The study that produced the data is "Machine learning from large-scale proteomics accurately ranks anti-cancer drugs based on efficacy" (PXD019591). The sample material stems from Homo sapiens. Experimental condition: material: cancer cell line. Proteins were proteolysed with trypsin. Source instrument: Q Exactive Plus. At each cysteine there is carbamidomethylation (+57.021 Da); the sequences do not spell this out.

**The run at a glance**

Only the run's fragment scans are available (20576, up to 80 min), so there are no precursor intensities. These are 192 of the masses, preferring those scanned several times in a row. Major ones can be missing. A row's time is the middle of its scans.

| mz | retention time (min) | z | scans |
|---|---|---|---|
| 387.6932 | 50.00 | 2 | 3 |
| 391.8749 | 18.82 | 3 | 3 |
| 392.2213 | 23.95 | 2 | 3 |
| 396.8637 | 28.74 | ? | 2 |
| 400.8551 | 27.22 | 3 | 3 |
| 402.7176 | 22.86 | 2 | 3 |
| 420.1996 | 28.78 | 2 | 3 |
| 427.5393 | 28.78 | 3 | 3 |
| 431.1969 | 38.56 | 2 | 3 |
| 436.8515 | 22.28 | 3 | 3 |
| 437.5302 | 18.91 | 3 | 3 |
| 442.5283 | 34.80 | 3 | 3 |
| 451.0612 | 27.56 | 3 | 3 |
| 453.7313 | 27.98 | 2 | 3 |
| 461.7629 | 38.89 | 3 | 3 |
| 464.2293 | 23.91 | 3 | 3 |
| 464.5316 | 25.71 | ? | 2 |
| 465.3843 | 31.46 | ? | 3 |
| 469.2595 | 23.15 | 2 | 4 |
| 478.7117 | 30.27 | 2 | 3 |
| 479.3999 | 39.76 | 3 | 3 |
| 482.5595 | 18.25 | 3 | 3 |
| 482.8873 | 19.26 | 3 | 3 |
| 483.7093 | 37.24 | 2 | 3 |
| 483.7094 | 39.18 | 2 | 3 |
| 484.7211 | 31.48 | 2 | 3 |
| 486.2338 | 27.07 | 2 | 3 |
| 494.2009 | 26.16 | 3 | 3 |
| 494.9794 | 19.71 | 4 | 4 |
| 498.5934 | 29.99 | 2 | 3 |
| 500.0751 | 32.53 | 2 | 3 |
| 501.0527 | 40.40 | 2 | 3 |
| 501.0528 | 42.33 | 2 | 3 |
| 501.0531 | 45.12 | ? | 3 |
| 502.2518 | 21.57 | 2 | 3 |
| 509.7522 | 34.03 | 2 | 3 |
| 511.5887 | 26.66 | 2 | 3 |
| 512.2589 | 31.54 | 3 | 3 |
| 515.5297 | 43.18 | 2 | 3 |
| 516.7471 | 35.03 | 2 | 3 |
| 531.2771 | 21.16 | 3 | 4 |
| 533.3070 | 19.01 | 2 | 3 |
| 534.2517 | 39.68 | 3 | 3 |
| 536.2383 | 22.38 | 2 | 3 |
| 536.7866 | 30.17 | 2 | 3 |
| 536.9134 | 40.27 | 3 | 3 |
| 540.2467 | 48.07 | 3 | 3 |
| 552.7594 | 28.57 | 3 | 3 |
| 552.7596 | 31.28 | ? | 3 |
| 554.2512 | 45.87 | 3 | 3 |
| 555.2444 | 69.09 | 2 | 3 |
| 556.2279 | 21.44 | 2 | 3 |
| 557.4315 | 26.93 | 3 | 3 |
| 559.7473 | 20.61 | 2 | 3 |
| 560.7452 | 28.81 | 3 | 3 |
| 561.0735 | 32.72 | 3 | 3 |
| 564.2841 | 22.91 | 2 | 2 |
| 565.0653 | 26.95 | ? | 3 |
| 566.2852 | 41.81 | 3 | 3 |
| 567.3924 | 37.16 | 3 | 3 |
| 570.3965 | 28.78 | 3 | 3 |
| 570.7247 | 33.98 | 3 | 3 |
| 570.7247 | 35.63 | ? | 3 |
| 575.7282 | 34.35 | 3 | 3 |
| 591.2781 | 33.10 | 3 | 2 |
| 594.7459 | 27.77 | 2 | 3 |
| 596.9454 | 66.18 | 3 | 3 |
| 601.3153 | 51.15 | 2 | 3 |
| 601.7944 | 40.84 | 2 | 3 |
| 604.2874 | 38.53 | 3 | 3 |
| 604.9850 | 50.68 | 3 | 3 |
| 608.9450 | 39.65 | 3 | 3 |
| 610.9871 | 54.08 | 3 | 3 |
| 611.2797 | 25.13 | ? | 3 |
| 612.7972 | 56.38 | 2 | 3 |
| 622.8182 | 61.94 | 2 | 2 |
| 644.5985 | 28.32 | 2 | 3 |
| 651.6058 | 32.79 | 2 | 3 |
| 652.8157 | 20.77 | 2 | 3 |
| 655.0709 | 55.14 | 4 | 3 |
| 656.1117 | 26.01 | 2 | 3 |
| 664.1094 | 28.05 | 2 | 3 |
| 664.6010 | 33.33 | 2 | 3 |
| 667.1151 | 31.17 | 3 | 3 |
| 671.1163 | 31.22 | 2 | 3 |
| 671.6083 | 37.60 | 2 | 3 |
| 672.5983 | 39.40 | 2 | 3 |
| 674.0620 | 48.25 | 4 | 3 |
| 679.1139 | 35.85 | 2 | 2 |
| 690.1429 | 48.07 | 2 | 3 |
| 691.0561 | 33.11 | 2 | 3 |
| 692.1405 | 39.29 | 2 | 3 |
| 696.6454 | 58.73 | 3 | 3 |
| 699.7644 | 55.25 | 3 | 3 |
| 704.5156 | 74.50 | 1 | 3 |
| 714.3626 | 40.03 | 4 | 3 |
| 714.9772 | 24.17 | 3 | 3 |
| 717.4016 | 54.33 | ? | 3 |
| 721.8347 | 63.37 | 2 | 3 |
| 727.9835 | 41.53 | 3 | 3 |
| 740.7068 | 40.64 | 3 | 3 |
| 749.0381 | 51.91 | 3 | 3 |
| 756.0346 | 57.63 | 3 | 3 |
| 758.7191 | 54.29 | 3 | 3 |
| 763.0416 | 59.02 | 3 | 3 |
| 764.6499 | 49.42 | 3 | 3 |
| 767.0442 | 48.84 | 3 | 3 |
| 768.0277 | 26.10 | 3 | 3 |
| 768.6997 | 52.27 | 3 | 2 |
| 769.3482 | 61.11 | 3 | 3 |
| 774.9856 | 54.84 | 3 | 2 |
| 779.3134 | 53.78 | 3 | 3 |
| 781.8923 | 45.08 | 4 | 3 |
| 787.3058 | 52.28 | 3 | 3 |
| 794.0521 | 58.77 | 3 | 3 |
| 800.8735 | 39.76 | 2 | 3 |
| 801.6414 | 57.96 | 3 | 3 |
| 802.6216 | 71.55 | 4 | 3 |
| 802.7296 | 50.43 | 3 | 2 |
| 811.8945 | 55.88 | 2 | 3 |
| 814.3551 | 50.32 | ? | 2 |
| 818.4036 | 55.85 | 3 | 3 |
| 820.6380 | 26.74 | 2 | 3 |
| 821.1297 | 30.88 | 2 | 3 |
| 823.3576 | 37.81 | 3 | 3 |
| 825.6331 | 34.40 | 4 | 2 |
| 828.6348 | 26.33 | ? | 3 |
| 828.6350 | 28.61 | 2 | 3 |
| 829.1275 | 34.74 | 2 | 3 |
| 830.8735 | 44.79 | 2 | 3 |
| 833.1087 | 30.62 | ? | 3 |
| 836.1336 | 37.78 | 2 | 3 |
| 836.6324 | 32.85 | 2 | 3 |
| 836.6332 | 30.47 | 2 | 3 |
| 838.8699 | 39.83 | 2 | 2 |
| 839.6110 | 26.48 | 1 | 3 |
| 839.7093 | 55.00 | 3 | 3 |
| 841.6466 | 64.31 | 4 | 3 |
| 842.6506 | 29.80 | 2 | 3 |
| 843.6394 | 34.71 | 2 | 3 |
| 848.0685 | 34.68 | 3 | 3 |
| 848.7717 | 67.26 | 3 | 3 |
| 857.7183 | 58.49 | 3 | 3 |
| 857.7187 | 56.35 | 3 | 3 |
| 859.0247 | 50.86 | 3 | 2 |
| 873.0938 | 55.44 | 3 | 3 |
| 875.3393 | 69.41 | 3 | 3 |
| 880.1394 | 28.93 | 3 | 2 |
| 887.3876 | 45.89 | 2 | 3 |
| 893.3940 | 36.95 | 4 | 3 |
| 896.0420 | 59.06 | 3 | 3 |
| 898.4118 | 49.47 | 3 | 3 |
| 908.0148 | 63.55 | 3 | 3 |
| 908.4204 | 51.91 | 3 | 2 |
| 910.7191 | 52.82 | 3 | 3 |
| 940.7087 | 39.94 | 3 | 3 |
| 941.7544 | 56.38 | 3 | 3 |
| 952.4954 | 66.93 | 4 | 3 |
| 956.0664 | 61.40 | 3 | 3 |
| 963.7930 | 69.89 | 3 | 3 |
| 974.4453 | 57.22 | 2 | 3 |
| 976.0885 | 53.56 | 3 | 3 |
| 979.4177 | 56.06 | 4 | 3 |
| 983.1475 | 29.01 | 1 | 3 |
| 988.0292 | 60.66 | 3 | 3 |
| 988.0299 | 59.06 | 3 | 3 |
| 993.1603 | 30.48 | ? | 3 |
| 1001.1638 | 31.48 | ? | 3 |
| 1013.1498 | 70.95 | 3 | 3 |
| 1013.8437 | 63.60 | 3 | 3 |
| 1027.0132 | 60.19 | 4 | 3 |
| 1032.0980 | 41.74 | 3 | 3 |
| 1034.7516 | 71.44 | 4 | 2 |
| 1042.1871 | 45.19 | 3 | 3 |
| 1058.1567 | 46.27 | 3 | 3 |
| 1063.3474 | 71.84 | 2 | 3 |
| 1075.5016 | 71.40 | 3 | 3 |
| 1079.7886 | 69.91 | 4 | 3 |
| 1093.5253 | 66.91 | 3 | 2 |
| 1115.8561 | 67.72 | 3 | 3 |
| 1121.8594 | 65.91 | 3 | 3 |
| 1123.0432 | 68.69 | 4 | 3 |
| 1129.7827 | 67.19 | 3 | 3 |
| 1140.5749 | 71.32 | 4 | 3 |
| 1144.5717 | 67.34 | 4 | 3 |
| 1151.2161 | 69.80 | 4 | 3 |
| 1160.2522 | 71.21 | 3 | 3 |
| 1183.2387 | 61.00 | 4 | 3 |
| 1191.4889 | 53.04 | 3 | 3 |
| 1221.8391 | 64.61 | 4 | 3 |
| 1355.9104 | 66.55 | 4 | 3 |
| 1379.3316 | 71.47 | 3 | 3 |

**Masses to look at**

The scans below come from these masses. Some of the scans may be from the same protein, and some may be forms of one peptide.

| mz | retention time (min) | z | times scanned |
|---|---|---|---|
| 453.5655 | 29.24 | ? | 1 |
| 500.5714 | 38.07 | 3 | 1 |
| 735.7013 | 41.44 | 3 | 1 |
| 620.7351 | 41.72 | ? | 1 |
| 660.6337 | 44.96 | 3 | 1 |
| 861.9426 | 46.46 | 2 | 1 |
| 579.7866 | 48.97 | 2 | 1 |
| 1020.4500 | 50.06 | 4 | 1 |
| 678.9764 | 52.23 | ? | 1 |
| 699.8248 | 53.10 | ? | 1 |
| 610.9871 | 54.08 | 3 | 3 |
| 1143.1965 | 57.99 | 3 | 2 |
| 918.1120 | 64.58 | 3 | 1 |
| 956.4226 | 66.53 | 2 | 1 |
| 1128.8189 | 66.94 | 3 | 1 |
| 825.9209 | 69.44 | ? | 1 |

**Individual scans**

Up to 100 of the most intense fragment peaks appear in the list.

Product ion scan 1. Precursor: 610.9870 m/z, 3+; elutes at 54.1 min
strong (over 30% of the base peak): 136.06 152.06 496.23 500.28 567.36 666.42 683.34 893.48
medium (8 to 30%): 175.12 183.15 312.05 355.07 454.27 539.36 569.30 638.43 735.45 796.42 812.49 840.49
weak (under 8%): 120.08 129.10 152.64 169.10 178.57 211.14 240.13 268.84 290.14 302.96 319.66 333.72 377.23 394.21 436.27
Interpretation: RIPSIVSSPLNS[Phospho]PLDR (very strong)
From: Nuclear pore complex protein Nup153 (NUP153, P49790)
Fragment ions:
  175.12 y1 +R
  290.14 y2 +D
  500.28 y4 +PL
  496.23 y8^2
  454.27 b4
  567.36 b5 +I
  666.42 b6 +V
  333.72 b6^2
  377.23 b7^2 +S
  840.49 b8 +S
  569.30 y5-H3PO4
  683.34 y6-H3PO4
  796.42 y7-H3PO4
  893.48 y8-H3PO4
  436.27 b4-H2O
  735.45 b7-H2O
  539.36 a5
  638.43 a6
  812.49 a8
  183.15 int. IP-CO
  211.14 int. IP

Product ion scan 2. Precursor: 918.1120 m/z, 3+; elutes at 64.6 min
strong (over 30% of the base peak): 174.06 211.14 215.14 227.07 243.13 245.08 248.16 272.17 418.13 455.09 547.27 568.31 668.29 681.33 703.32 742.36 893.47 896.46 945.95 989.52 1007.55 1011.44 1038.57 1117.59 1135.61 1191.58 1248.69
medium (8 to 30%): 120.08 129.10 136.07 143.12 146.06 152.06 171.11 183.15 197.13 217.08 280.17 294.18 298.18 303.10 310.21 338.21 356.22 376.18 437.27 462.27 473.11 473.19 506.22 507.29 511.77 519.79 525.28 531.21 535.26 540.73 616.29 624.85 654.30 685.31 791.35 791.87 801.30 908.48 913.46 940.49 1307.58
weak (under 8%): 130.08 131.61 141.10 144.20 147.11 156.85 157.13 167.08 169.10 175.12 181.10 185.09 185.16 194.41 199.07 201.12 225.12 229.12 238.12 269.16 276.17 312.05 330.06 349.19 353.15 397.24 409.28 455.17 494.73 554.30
Interpretation: ELLVSQHTVQLVGGLS[Phospho]PLSS[Phospho]PSDTK (strong) or ELLVSQHTVQLVGGLS[Phospho]PLS[Phospho]SPSDTK (very weak)
Positional isomers that this scan does not fully resolve.
From: Apoptotic chromatin condensation inducer in the nucleus (ACIN1, Q9UKV3)
Fragment ions for the leading candidate:
  147.11 y1 +K
  248.16 y2 +T
  547.27 y5 +PSD
  801.30 y7 +SS[Phospho]
  1011.44 y9 +PL
  506.22 y9^2
  243.13 b2 +EL
  356.22 b3 +L
  908.48 b8
  1007.55 b9 +V
  1135.61 b10 +Q
  568.31 b10^2
  1248.69 b11 +L
  624.85 b11^2
  129.10 y1-H2O
  130.08 y1-NH3
  616.29 y6-H3PO4
  703.32 y7-H3PO4
  913.46 y9-H3PO4
  540.73 y10-H3PO4^2
  1307.58 y13-H3PO4
  654.30 y13-H3PO4^2
  225.12 b2-H2O
  338.21 b3-H2O
  437.27 b4-H2O
  1117.59 b10-H2O
  215.14 a2
  280.17 int. PLS-H2O
  298.18 int. PLS

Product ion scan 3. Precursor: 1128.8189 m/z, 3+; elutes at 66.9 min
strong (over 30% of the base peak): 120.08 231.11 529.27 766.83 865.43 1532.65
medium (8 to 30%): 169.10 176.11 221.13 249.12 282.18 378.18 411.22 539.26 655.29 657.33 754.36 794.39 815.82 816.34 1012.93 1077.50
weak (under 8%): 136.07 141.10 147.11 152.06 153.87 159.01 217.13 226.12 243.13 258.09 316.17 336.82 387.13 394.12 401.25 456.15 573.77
Interpretation: FTFPALEEDVIYDDVPCES[Phospho]PDAHQPGAER (strong)
From: Rho guanine nucleotide exchange factor 10-like protein (ARHGEF10L, Q9HCE6)
Fragment ions:
  529.27 y5
  657.33 y6 +Q
  794.39 y7 +H
  865.43 y8 +A
  1077.50 y10 +PD
  539.26 y10^2
  815.82 y14^2
  249.12 b2 +FT
  573.77 y11-H3PO4^2
  1532.65 y14-H3PO4
  766.83 y14-H3PO4^2
  1012.93 y18-H3PO4^2
  231.11 b2-H2O
  378.18 b3-H2O
  221.13 a2
  141.10 int. PA-CO
  169.10 int. PA
  226.12 int. QP
  243.13 int. LE
  258.09 int. PC
  282.18 int. PAL
  316.17 int. FPA
  387.13 int. PCE
  394.12 int. YDD
  411.22 int. PALE
  655.29 int. PALEED
  120.08 imm. F

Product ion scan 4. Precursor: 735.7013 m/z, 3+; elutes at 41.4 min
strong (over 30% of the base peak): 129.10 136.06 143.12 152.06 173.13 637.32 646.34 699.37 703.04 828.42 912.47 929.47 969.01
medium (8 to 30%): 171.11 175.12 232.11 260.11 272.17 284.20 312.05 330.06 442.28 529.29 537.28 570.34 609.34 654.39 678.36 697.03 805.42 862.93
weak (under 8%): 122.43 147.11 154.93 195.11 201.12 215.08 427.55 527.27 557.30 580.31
Interpretation: GLLVDRPS[Phospho]ETKTEEQGIPR (moderate) or GLLVDRPSET[Phospho]KTEEQGIPR (very weak)
Positional isomers that this scan does not fully resolve.
From: Apoptotic chromatin condensation inducer in the nucleus (ACIN1, Q9UKV3)
Fragment ions for the leading candidate:
  175.12 y1 +R
  272.17 y2 +P
  442.28 y4 +GI
  570.34 y5 +Q
  699.37 y6 +E
  828.42 y7 +E
  929.47 y8 +T
  529.29 y9^2 +K
  171.11 b2 +GL
  284.20 b3 +L
  654.39 b6 +VDR
  805.42 y14-H3PO4^2
  862.93 y15-H3PO4^2
  912.47 y16-H3PO4^2
  969.01 y17-H3PO4^2
  143.12 a2
  703.04 prec-H3PO4^3

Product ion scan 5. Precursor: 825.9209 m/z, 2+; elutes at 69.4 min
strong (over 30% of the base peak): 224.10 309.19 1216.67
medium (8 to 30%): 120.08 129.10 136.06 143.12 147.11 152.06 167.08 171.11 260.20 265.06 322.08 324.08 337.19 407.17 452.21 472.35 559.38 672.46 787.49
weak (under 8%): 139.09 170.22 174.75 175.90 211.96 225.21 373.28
Interpretation: S[Phospho]PGIDSNIDLSVLIK (very strong)
From: Isoform 2 of HBS1-like protein (HBS1L, Q9Y450-2)
Fragment ions:
  147.11 y1 +K
  260.20 y2 +I
  373.28 y3 +L
  472.35 y4 +V
  559.38 y5 +S
  672.46 y6 +L
  787.49 y7 +D
  1216.67 y11
  265.06 b2 +S[Phospho]P
  322.08 b3 +G
  129.10 y1-H2O
  167.08 b2-H3PO4
  224.10 b3-H3PO4
  337.19 b4-H3PO4
  452.21 b5-H3PO4
  143.12 int. GI-CO
  171.11 int. GI

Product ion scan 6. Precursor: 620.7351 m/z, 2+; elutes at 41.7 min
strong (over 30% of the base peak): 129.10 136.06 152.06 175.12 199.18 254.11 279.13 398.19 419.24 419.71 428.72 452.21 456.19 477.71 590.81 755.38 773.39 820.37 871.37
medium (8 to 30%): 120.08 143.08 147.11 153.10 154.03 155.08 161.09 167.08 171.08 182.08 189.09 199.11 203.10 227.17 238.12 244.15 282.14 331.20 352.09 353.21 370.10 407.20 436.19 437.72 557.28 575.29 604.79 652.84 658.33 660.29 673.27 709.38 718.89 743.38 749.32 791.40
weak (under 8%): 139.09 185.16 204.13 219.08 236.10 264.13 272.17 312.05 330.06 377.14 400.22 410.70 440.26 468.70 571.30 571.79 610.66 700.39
Interpretation: STT[Phospho]PTSS[Phospho]PFR (moderate) or STT[Phospho]PTS[Phospho]SPFR (very weak)
Positional isomers that this scan does not fully resolve.
From: Protein PRRC2C (PRRC2C, Q9Y520)
Fragment ions for the leading candidate:
  175.12 y1 +R
  419.24 y3 +PF
  673.27 y5 +SS[Phospho]
  871.37 y7 +PT
  436.19 y7^2
  189.09 b2 +ST
  370.10 b3 +T[Phospho]
  575.29 y5-H3PO4
  773.39 y7-H3PO4
  477.71 y8-H3PO4^2
  171.08 b2-H2O
  352.09 b3-H2O
  161.09 a2
  120.08 imm. F

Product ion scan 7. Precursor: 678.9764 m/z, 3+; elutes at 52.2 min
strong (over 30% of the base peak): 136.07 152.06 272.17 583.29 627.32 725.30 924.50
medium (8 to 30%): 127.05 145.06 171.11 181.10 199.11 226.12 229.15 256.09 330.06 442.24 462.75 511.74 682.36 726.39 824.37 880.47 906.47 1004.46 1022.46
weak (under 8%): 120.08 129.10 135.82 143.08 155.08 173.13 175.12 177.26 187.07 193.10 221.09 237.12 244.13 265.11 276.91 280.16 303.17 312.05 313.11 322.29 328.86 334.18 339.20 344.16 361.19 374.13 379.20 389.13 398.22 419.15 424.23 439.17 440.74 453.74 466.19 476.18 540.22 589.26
Interpretation: GSEGYLAATYPTVGQTS[Phospho]PR (strong)
From: Neurofibromin (NF1, P21359)
Fragment ions:
  175.12 y1 +R
  272.17 y2 +P
  439.17 y3 +S[Phospho]
  540.22 y4 +T
  725.30 y6 +GQ
  824.37 y7 +V
  1022.46 y9 +PT
  511.74 y9^2
  145.06 b2 +GS
  442.24 y4-H3PO4
  627.32 y6-H3PO4
  726.39 y7-H3PO4
  924.50 y9-H3PO4
  1004.46 y9-H2O
  462.75 y9-H3PO4^2
  127.05 b2-H2O
  256.09 b3-H2O
  313.11 b4-H2O
  476.18 b5-H2O
  589.26 b6-H2O
  143.08 int. AA
  171.11 int. PT-CO
  181.10 int. PT-H2O
  187.07 int. EG
  193.10 int. GY-CO
  199.11 int. PT
  221.09 int. GY
  226.12 int. AAT-H2O
  244.13 int. AAT
  334.18 int. GYL
  136.07 imm. Y

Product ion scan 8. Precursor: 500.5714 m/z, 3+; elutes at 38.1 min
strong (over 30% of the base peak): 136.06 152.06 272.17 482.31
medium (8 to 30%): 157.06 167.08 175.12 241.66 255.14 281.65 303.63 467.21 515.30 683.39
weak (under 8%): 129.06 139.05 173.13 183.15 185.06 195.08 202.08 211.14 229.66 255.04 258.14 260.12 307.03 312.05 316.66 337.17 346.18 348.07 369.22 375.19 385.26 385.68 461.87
Interpretation: SS[Phospho]PQHSLSNPLPR (moderate) or S[Phospho]SPQHSLSNPLPR (very weak)
Positional isomers that this scan does not fully resolve.
From: Serine/threonine-protein kinase tousled-like 2 (TLK2, Q86UE8)
Fragment ions for the leading candidate:
  175.12 y1 +R
  272.17 y2 +P
  385.26 y3 +L
  482.31 y4 +P
  241.66 y4^2
  683.39 y6 +SN
  255.04 b2 +SS[Phospho]
  255.14 y2-NH3
  157.06 b2-H3PO4
  260.12 b5-H3PO4^2
  303.63 b6-H3PO4^2
  183.15 int. PL-CO
  202.08 int. SN
  211.14 int. PL

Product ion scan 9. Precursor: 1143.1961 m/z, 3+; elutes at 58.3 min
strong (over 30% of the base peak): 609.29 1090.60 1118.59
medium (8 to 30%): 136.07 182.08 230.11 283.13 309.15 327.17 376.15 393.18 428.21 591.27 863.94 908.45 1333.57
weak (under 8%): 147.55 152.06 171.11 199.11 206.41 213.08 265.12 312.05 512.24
Interpretation: none found

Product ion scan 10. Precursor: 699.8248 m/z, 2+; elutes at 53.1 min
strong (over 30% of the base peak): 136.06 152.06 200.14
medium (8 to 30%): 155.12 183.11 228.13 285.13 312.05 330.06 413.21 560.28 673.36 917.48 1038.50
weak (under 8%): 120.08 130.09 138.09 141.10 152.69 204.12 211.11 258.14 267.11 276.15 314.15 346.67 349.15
Interpretation: NLSS[Phospho]PFIFHEK (moderate) or NLS[Phospho]SPFIFHEK (very weak)
Positional isomers that this scan does not fully resolve.
From: Cationic amino acid transporter 2 (SLC7A2, P52569)
Fragment ions for the leading candidate:
  276.15 y2 +EK
  413.21 y3 +H
  560.28 y4 +F
  673.36 y5 +I
  917.48 y7 +PF
  228.13 b2 +NL
  130.09 y1-NH3
  258.14 y2-H2O
  211.11 b2-NH3
  200.14 a2
  120.08 imm. F

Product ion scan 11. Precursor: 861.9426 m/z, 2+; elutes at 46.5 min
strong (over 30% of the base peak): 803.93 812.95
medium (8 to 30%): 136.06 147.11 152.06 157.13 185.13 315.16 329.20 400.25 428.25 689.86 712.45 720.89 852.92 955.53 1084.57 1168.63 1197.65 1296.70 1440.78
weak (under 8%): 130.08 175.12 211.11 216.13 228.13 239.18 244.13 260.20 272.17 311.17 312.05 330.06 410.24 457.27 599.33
Interpretation: ALSGVLEQDRVQS[Phospho]LK (very strong)
From: Isoform 2 of HBS1-like protein (HBS1L, Q9Y450-2) (or a close relative)
Fragment ions:
  147.11 y1 +K
  260.20 y2 +L
  185.13 b2 +AL
  428.25 b5 +SGV
  1168.63 b11
  1296.70 b12 +Q
  130.08 y1-NH3
  457.27 y4-H3PO4
  712.45 y6-H3PO4
  955.53 y8-H3PO4
  1084.57 y9-H3PO4
  1197.65 y10-H3PO4
  599.33 y10-H3PO4^2
  1440.78 y13-H3PO4
  720.89 y13-H3PO4^2
  311.17 b4-H2O
  410.24 b5-H2O
  157.13 a2
  400.25 a5
  812.95 prec-H3PO4^2
  852.92 prec-H2O^2
  228.13 int. VQ
  244.13 int. SGV

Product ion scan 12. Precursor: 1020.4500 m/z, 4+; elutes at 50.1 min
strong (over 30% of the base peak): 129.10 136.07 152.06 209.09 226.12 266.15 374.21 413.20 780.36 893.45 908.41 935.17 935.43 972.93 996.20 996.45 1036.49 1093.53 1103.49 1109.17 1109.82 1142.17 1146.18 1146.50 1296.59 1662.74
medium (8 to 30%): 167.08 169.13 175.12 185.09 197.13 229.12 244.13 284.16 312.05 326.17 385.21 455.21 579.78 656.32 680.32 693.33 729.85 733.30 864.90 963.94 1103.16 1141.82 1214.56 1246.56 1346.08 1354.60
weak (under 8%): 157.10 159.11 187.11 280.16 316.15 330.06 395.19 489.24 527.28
Interpretation: DKPSVEPVEEYDYEDLKESSNS[Phospho]VSNHQLSGFDQAR (weak) or DKPSVEPVEEYDYEDLKESS[Phospho]NSVSNHQLSGFDQAR (weak) or DKPSVEPVEEYDYEDLKES[Phospho]SNSVSNHQLSGFDQAR (very weak)
Positional isomers that this scan does not fully resolve.
From: Isoform 2 of HBS1-like protein (HBS1L, Q9Y450-2) (or a close relative)
Fragment ions for the leading candidate:
  175.12 y1 +R
  374.21 y3 +QA
  489.24 y4 +D
  693.33 y6 +GF
  780.36 y7 +S
  893.45 y8 +L
  579.78 y10^2 +HQ
  680.32 y12^2 +SN
  729.85 y13^2 +V
  1346.08 y23^2
  1141.82 y29^3
  244.13 b2 +DK
  527.28 b5 +PSV
  656.32 b6 +E
  864.90 y16-H3PO4^2
  908.41 y17-H3PO4^2
  972.93 y18-H3PO4^2
  1093.53 y20-H3PO4^2
  1354.60 y24-H3PO4^2
  226.12 b2-H2O
  266.15 int. PSV-H2O
  284.16 int. PSV
  316.15 int. SVE
  326.17 int. VEP
  413.20 int. PSVE
  455.21 int. EPVE
  733.30 int. PVEEYD

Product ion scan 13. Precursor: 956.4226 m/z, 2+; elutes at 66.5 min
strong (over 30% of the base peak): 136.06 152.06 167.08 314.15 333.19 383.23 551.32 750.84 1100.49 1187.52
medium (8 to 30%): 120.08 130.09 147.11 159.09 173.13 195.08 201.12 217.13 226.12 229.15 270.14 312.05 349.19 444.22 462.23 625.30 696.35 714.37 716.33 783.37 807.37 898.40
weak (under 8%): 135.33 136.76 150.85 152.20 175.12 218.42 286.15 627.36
Interpretation: ISLS[Phospho]PFSTTDSAYEWK (very strong)
From: Endoribonuclease Dicer (DICER1, Q9UPY3)
Fragment ions:
  147.11 y1 +K
  333.19 y2 +W
  462.23 y3 +E
  625.30 y4 +Y
  696.35 y5 +A
  783.37 y6 +S
  898.40 y7 +D
  1100.49 y9 +TT
  1187.52 y10 +S
  716.33 y12^2 +PF
  201.12 b2 +IS
  130.09 y1-NH3
  444.22 y3-H2O
  750.84 y13-H3PO4^2
  807.37 y14-H3PO4^2
  383.23 b4-H3PO4
  627.36 b6-H3PO4
  173.13 a2
  120.08 imm. F
  159.09 imm. W

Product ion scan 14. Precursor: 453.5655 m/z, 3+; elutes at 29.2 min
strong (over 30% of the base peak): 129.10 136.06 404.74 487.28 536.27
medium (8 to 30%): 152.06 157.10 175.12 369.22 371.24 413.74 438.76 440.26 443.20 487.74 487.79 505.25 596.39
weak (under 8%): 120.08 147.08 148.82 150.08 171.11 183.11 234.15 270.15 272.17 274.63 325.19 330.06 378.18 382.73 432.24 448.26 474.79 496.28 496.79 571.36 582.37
Interpretation: SSLPPNS[Phospho]PKPVR (strong)
From: C-myc promoter-binding protein (DENND4A, Q7Z401)
Fragment ions:
  175.12 y1 +R
  371.24 y3 +PV
  596.39 y5 +PK
  487.74 y8^2 +PNS[Phospho]
  536.27 y9^2 +P
  438.76 y8-H3PO4^2
  487.28 y9-H3PO4^2
  270.15 b3-H2O
  147.08 a2

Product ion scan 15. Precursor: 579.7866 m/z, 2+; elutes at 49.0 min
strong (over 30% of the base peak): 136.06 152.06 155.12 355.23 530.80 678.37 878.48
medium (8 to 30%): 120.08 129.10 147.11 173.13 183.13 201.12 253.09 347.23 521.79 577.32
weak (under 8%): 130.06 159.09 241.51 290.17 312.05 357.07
Interpretation: S[Phospho]ISITTESLK (strong) or SIS[Phospho]ITTESLK (very weak)
Positional isomers that this scan does not fully resolve.
From: Apoptotic chromatin condensation inducer in the nucleus (ACIN1, Q9UKV3)
Fragment ions for the leading candidate:
  147.11 y1 +K
  347.23 y3 +SL
  577.32 y5 +TE
  678.37 y6 +T
  878.48 y8 +SI
  129.10 y1-H2O
  253.09 a2
  530.80 prec-H3PO4^2
  173.13 int. IS-CO
  201.12 int. IS

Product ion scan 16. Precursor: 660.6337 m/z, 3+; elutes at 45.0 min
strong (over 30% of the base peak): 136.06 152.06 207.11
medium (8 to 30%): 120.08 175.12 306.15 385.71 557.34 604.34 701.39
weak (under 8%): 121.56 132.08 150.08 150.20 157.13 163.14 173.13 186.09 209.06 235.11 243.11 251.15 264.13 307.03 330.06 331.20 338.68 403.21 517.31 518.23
Interpretation: SFPAHLAADSDS[Phospho]PSTQLR (moderate) or SFPAHLAADS[Phospho]DSPSTQLR (very weak)
Positional isomers that this scan does not fully resolve.
From: Ribosomal protein S6 kinase delta-1 (RPS6KC1, Q96S38)
Fragment ions for the leading candidate:
  175.12 y1 +R
  517.31 y4 +TQL
  604.34 y5 +S
  701.39 y6 +P
  235.11 b2 +SF
  403.21 b4 +PA
  385.71 y7-H3PO4^2
  207.11 a2
  306.15 int. PAH
  120.08 imm. F

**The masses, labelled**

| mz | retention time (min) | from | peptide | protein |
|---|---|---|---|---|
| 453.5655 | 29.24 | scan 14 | SSLPPNS[Phospho]PKPVR | DENND4A |
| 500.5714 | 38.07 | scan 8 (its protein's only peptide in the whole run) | SS[Phospho]PQHSLSNPLPR (site uncertain) | TLK2 (rests on one peptide) |
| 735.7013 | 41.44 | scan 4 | GLLVDRPS[Phospho]ETKTEEQGIPR (site uncertain) | ACIN1 |
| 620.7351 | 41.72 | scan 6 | STT[Phospho]PTSS[Phospho]PFR (site uncertain) | PRRC2C |
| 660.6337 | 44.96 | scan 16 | SFPAHLAADSDS[Phospho]PSTQLR (site uncertain) | RPS6KC1 |
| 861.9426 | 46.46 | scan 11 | ALSGVLEQDRVQS[Phospho]LK | HBS1L (or a close relative) |
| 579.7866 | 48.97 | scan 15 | S[Phospho]ISITTESLK (site uncertain) | ACIN1 |
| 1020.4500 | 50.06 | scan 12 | DKPSVEPVEEYDYEDLKESSNS[Phospho]VSNHQLSGFDQAR (site uncertain) | HBS1L (or a close relative) |
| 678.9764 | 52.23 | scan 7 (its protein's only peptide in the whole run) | GSEGYLAATYPTVGQTS[Phospho]PR | NF1 (rests on one peptide) |
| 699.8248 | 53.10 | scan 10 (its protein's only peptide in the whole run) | NLSS[Phospho]PFIFHEK (site uncertain) | SLC7A2 (rests on one peptide) |
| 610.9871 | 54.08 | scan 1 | RIPSIVSSPLNS[Phospho]PLDR | NUP153 |
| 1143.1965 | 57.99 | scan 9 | not assigned | - |
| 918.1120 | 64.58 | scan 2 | ELLVSQHTVQLVGGLS[Phospho]PLSS[Phospho]PSDTK (site uncertain) | ACIN1 |
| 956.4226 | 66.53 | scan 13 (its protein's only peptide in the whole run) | ISLS[Phospho]PFSTTDSAYEWK | DICER1 (rests on one peptide) |
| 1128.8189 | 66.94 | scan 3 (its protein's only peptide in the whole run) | FTFPALEEDVIYDDVPCES[Phospho]PDAHQPGAER | ARHGEF10L (rests on one peptide) |
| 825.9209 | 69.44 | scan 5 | S[Phospho]PGIDSNIDLSVLIK | HBS1L |

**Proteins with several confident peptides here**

- Scans 2, 4 and 15: 3 peptides of Apoptotic chromatin condensation inducer in the nucleus (ACIN1, Q9UKV3). These scans cover residues 463-487, 863-872 and 1097-1115 of its 1341 residues.
- Scans 5, 11 and 12: 3 peptides of Isoform 2 of HBS1-like protein (HBS1L, Q9Y450-2). These scans cover residues 46-80, 115-129 and 483-497 of its 632 residues. 2 of the peptides could also come from a close relative.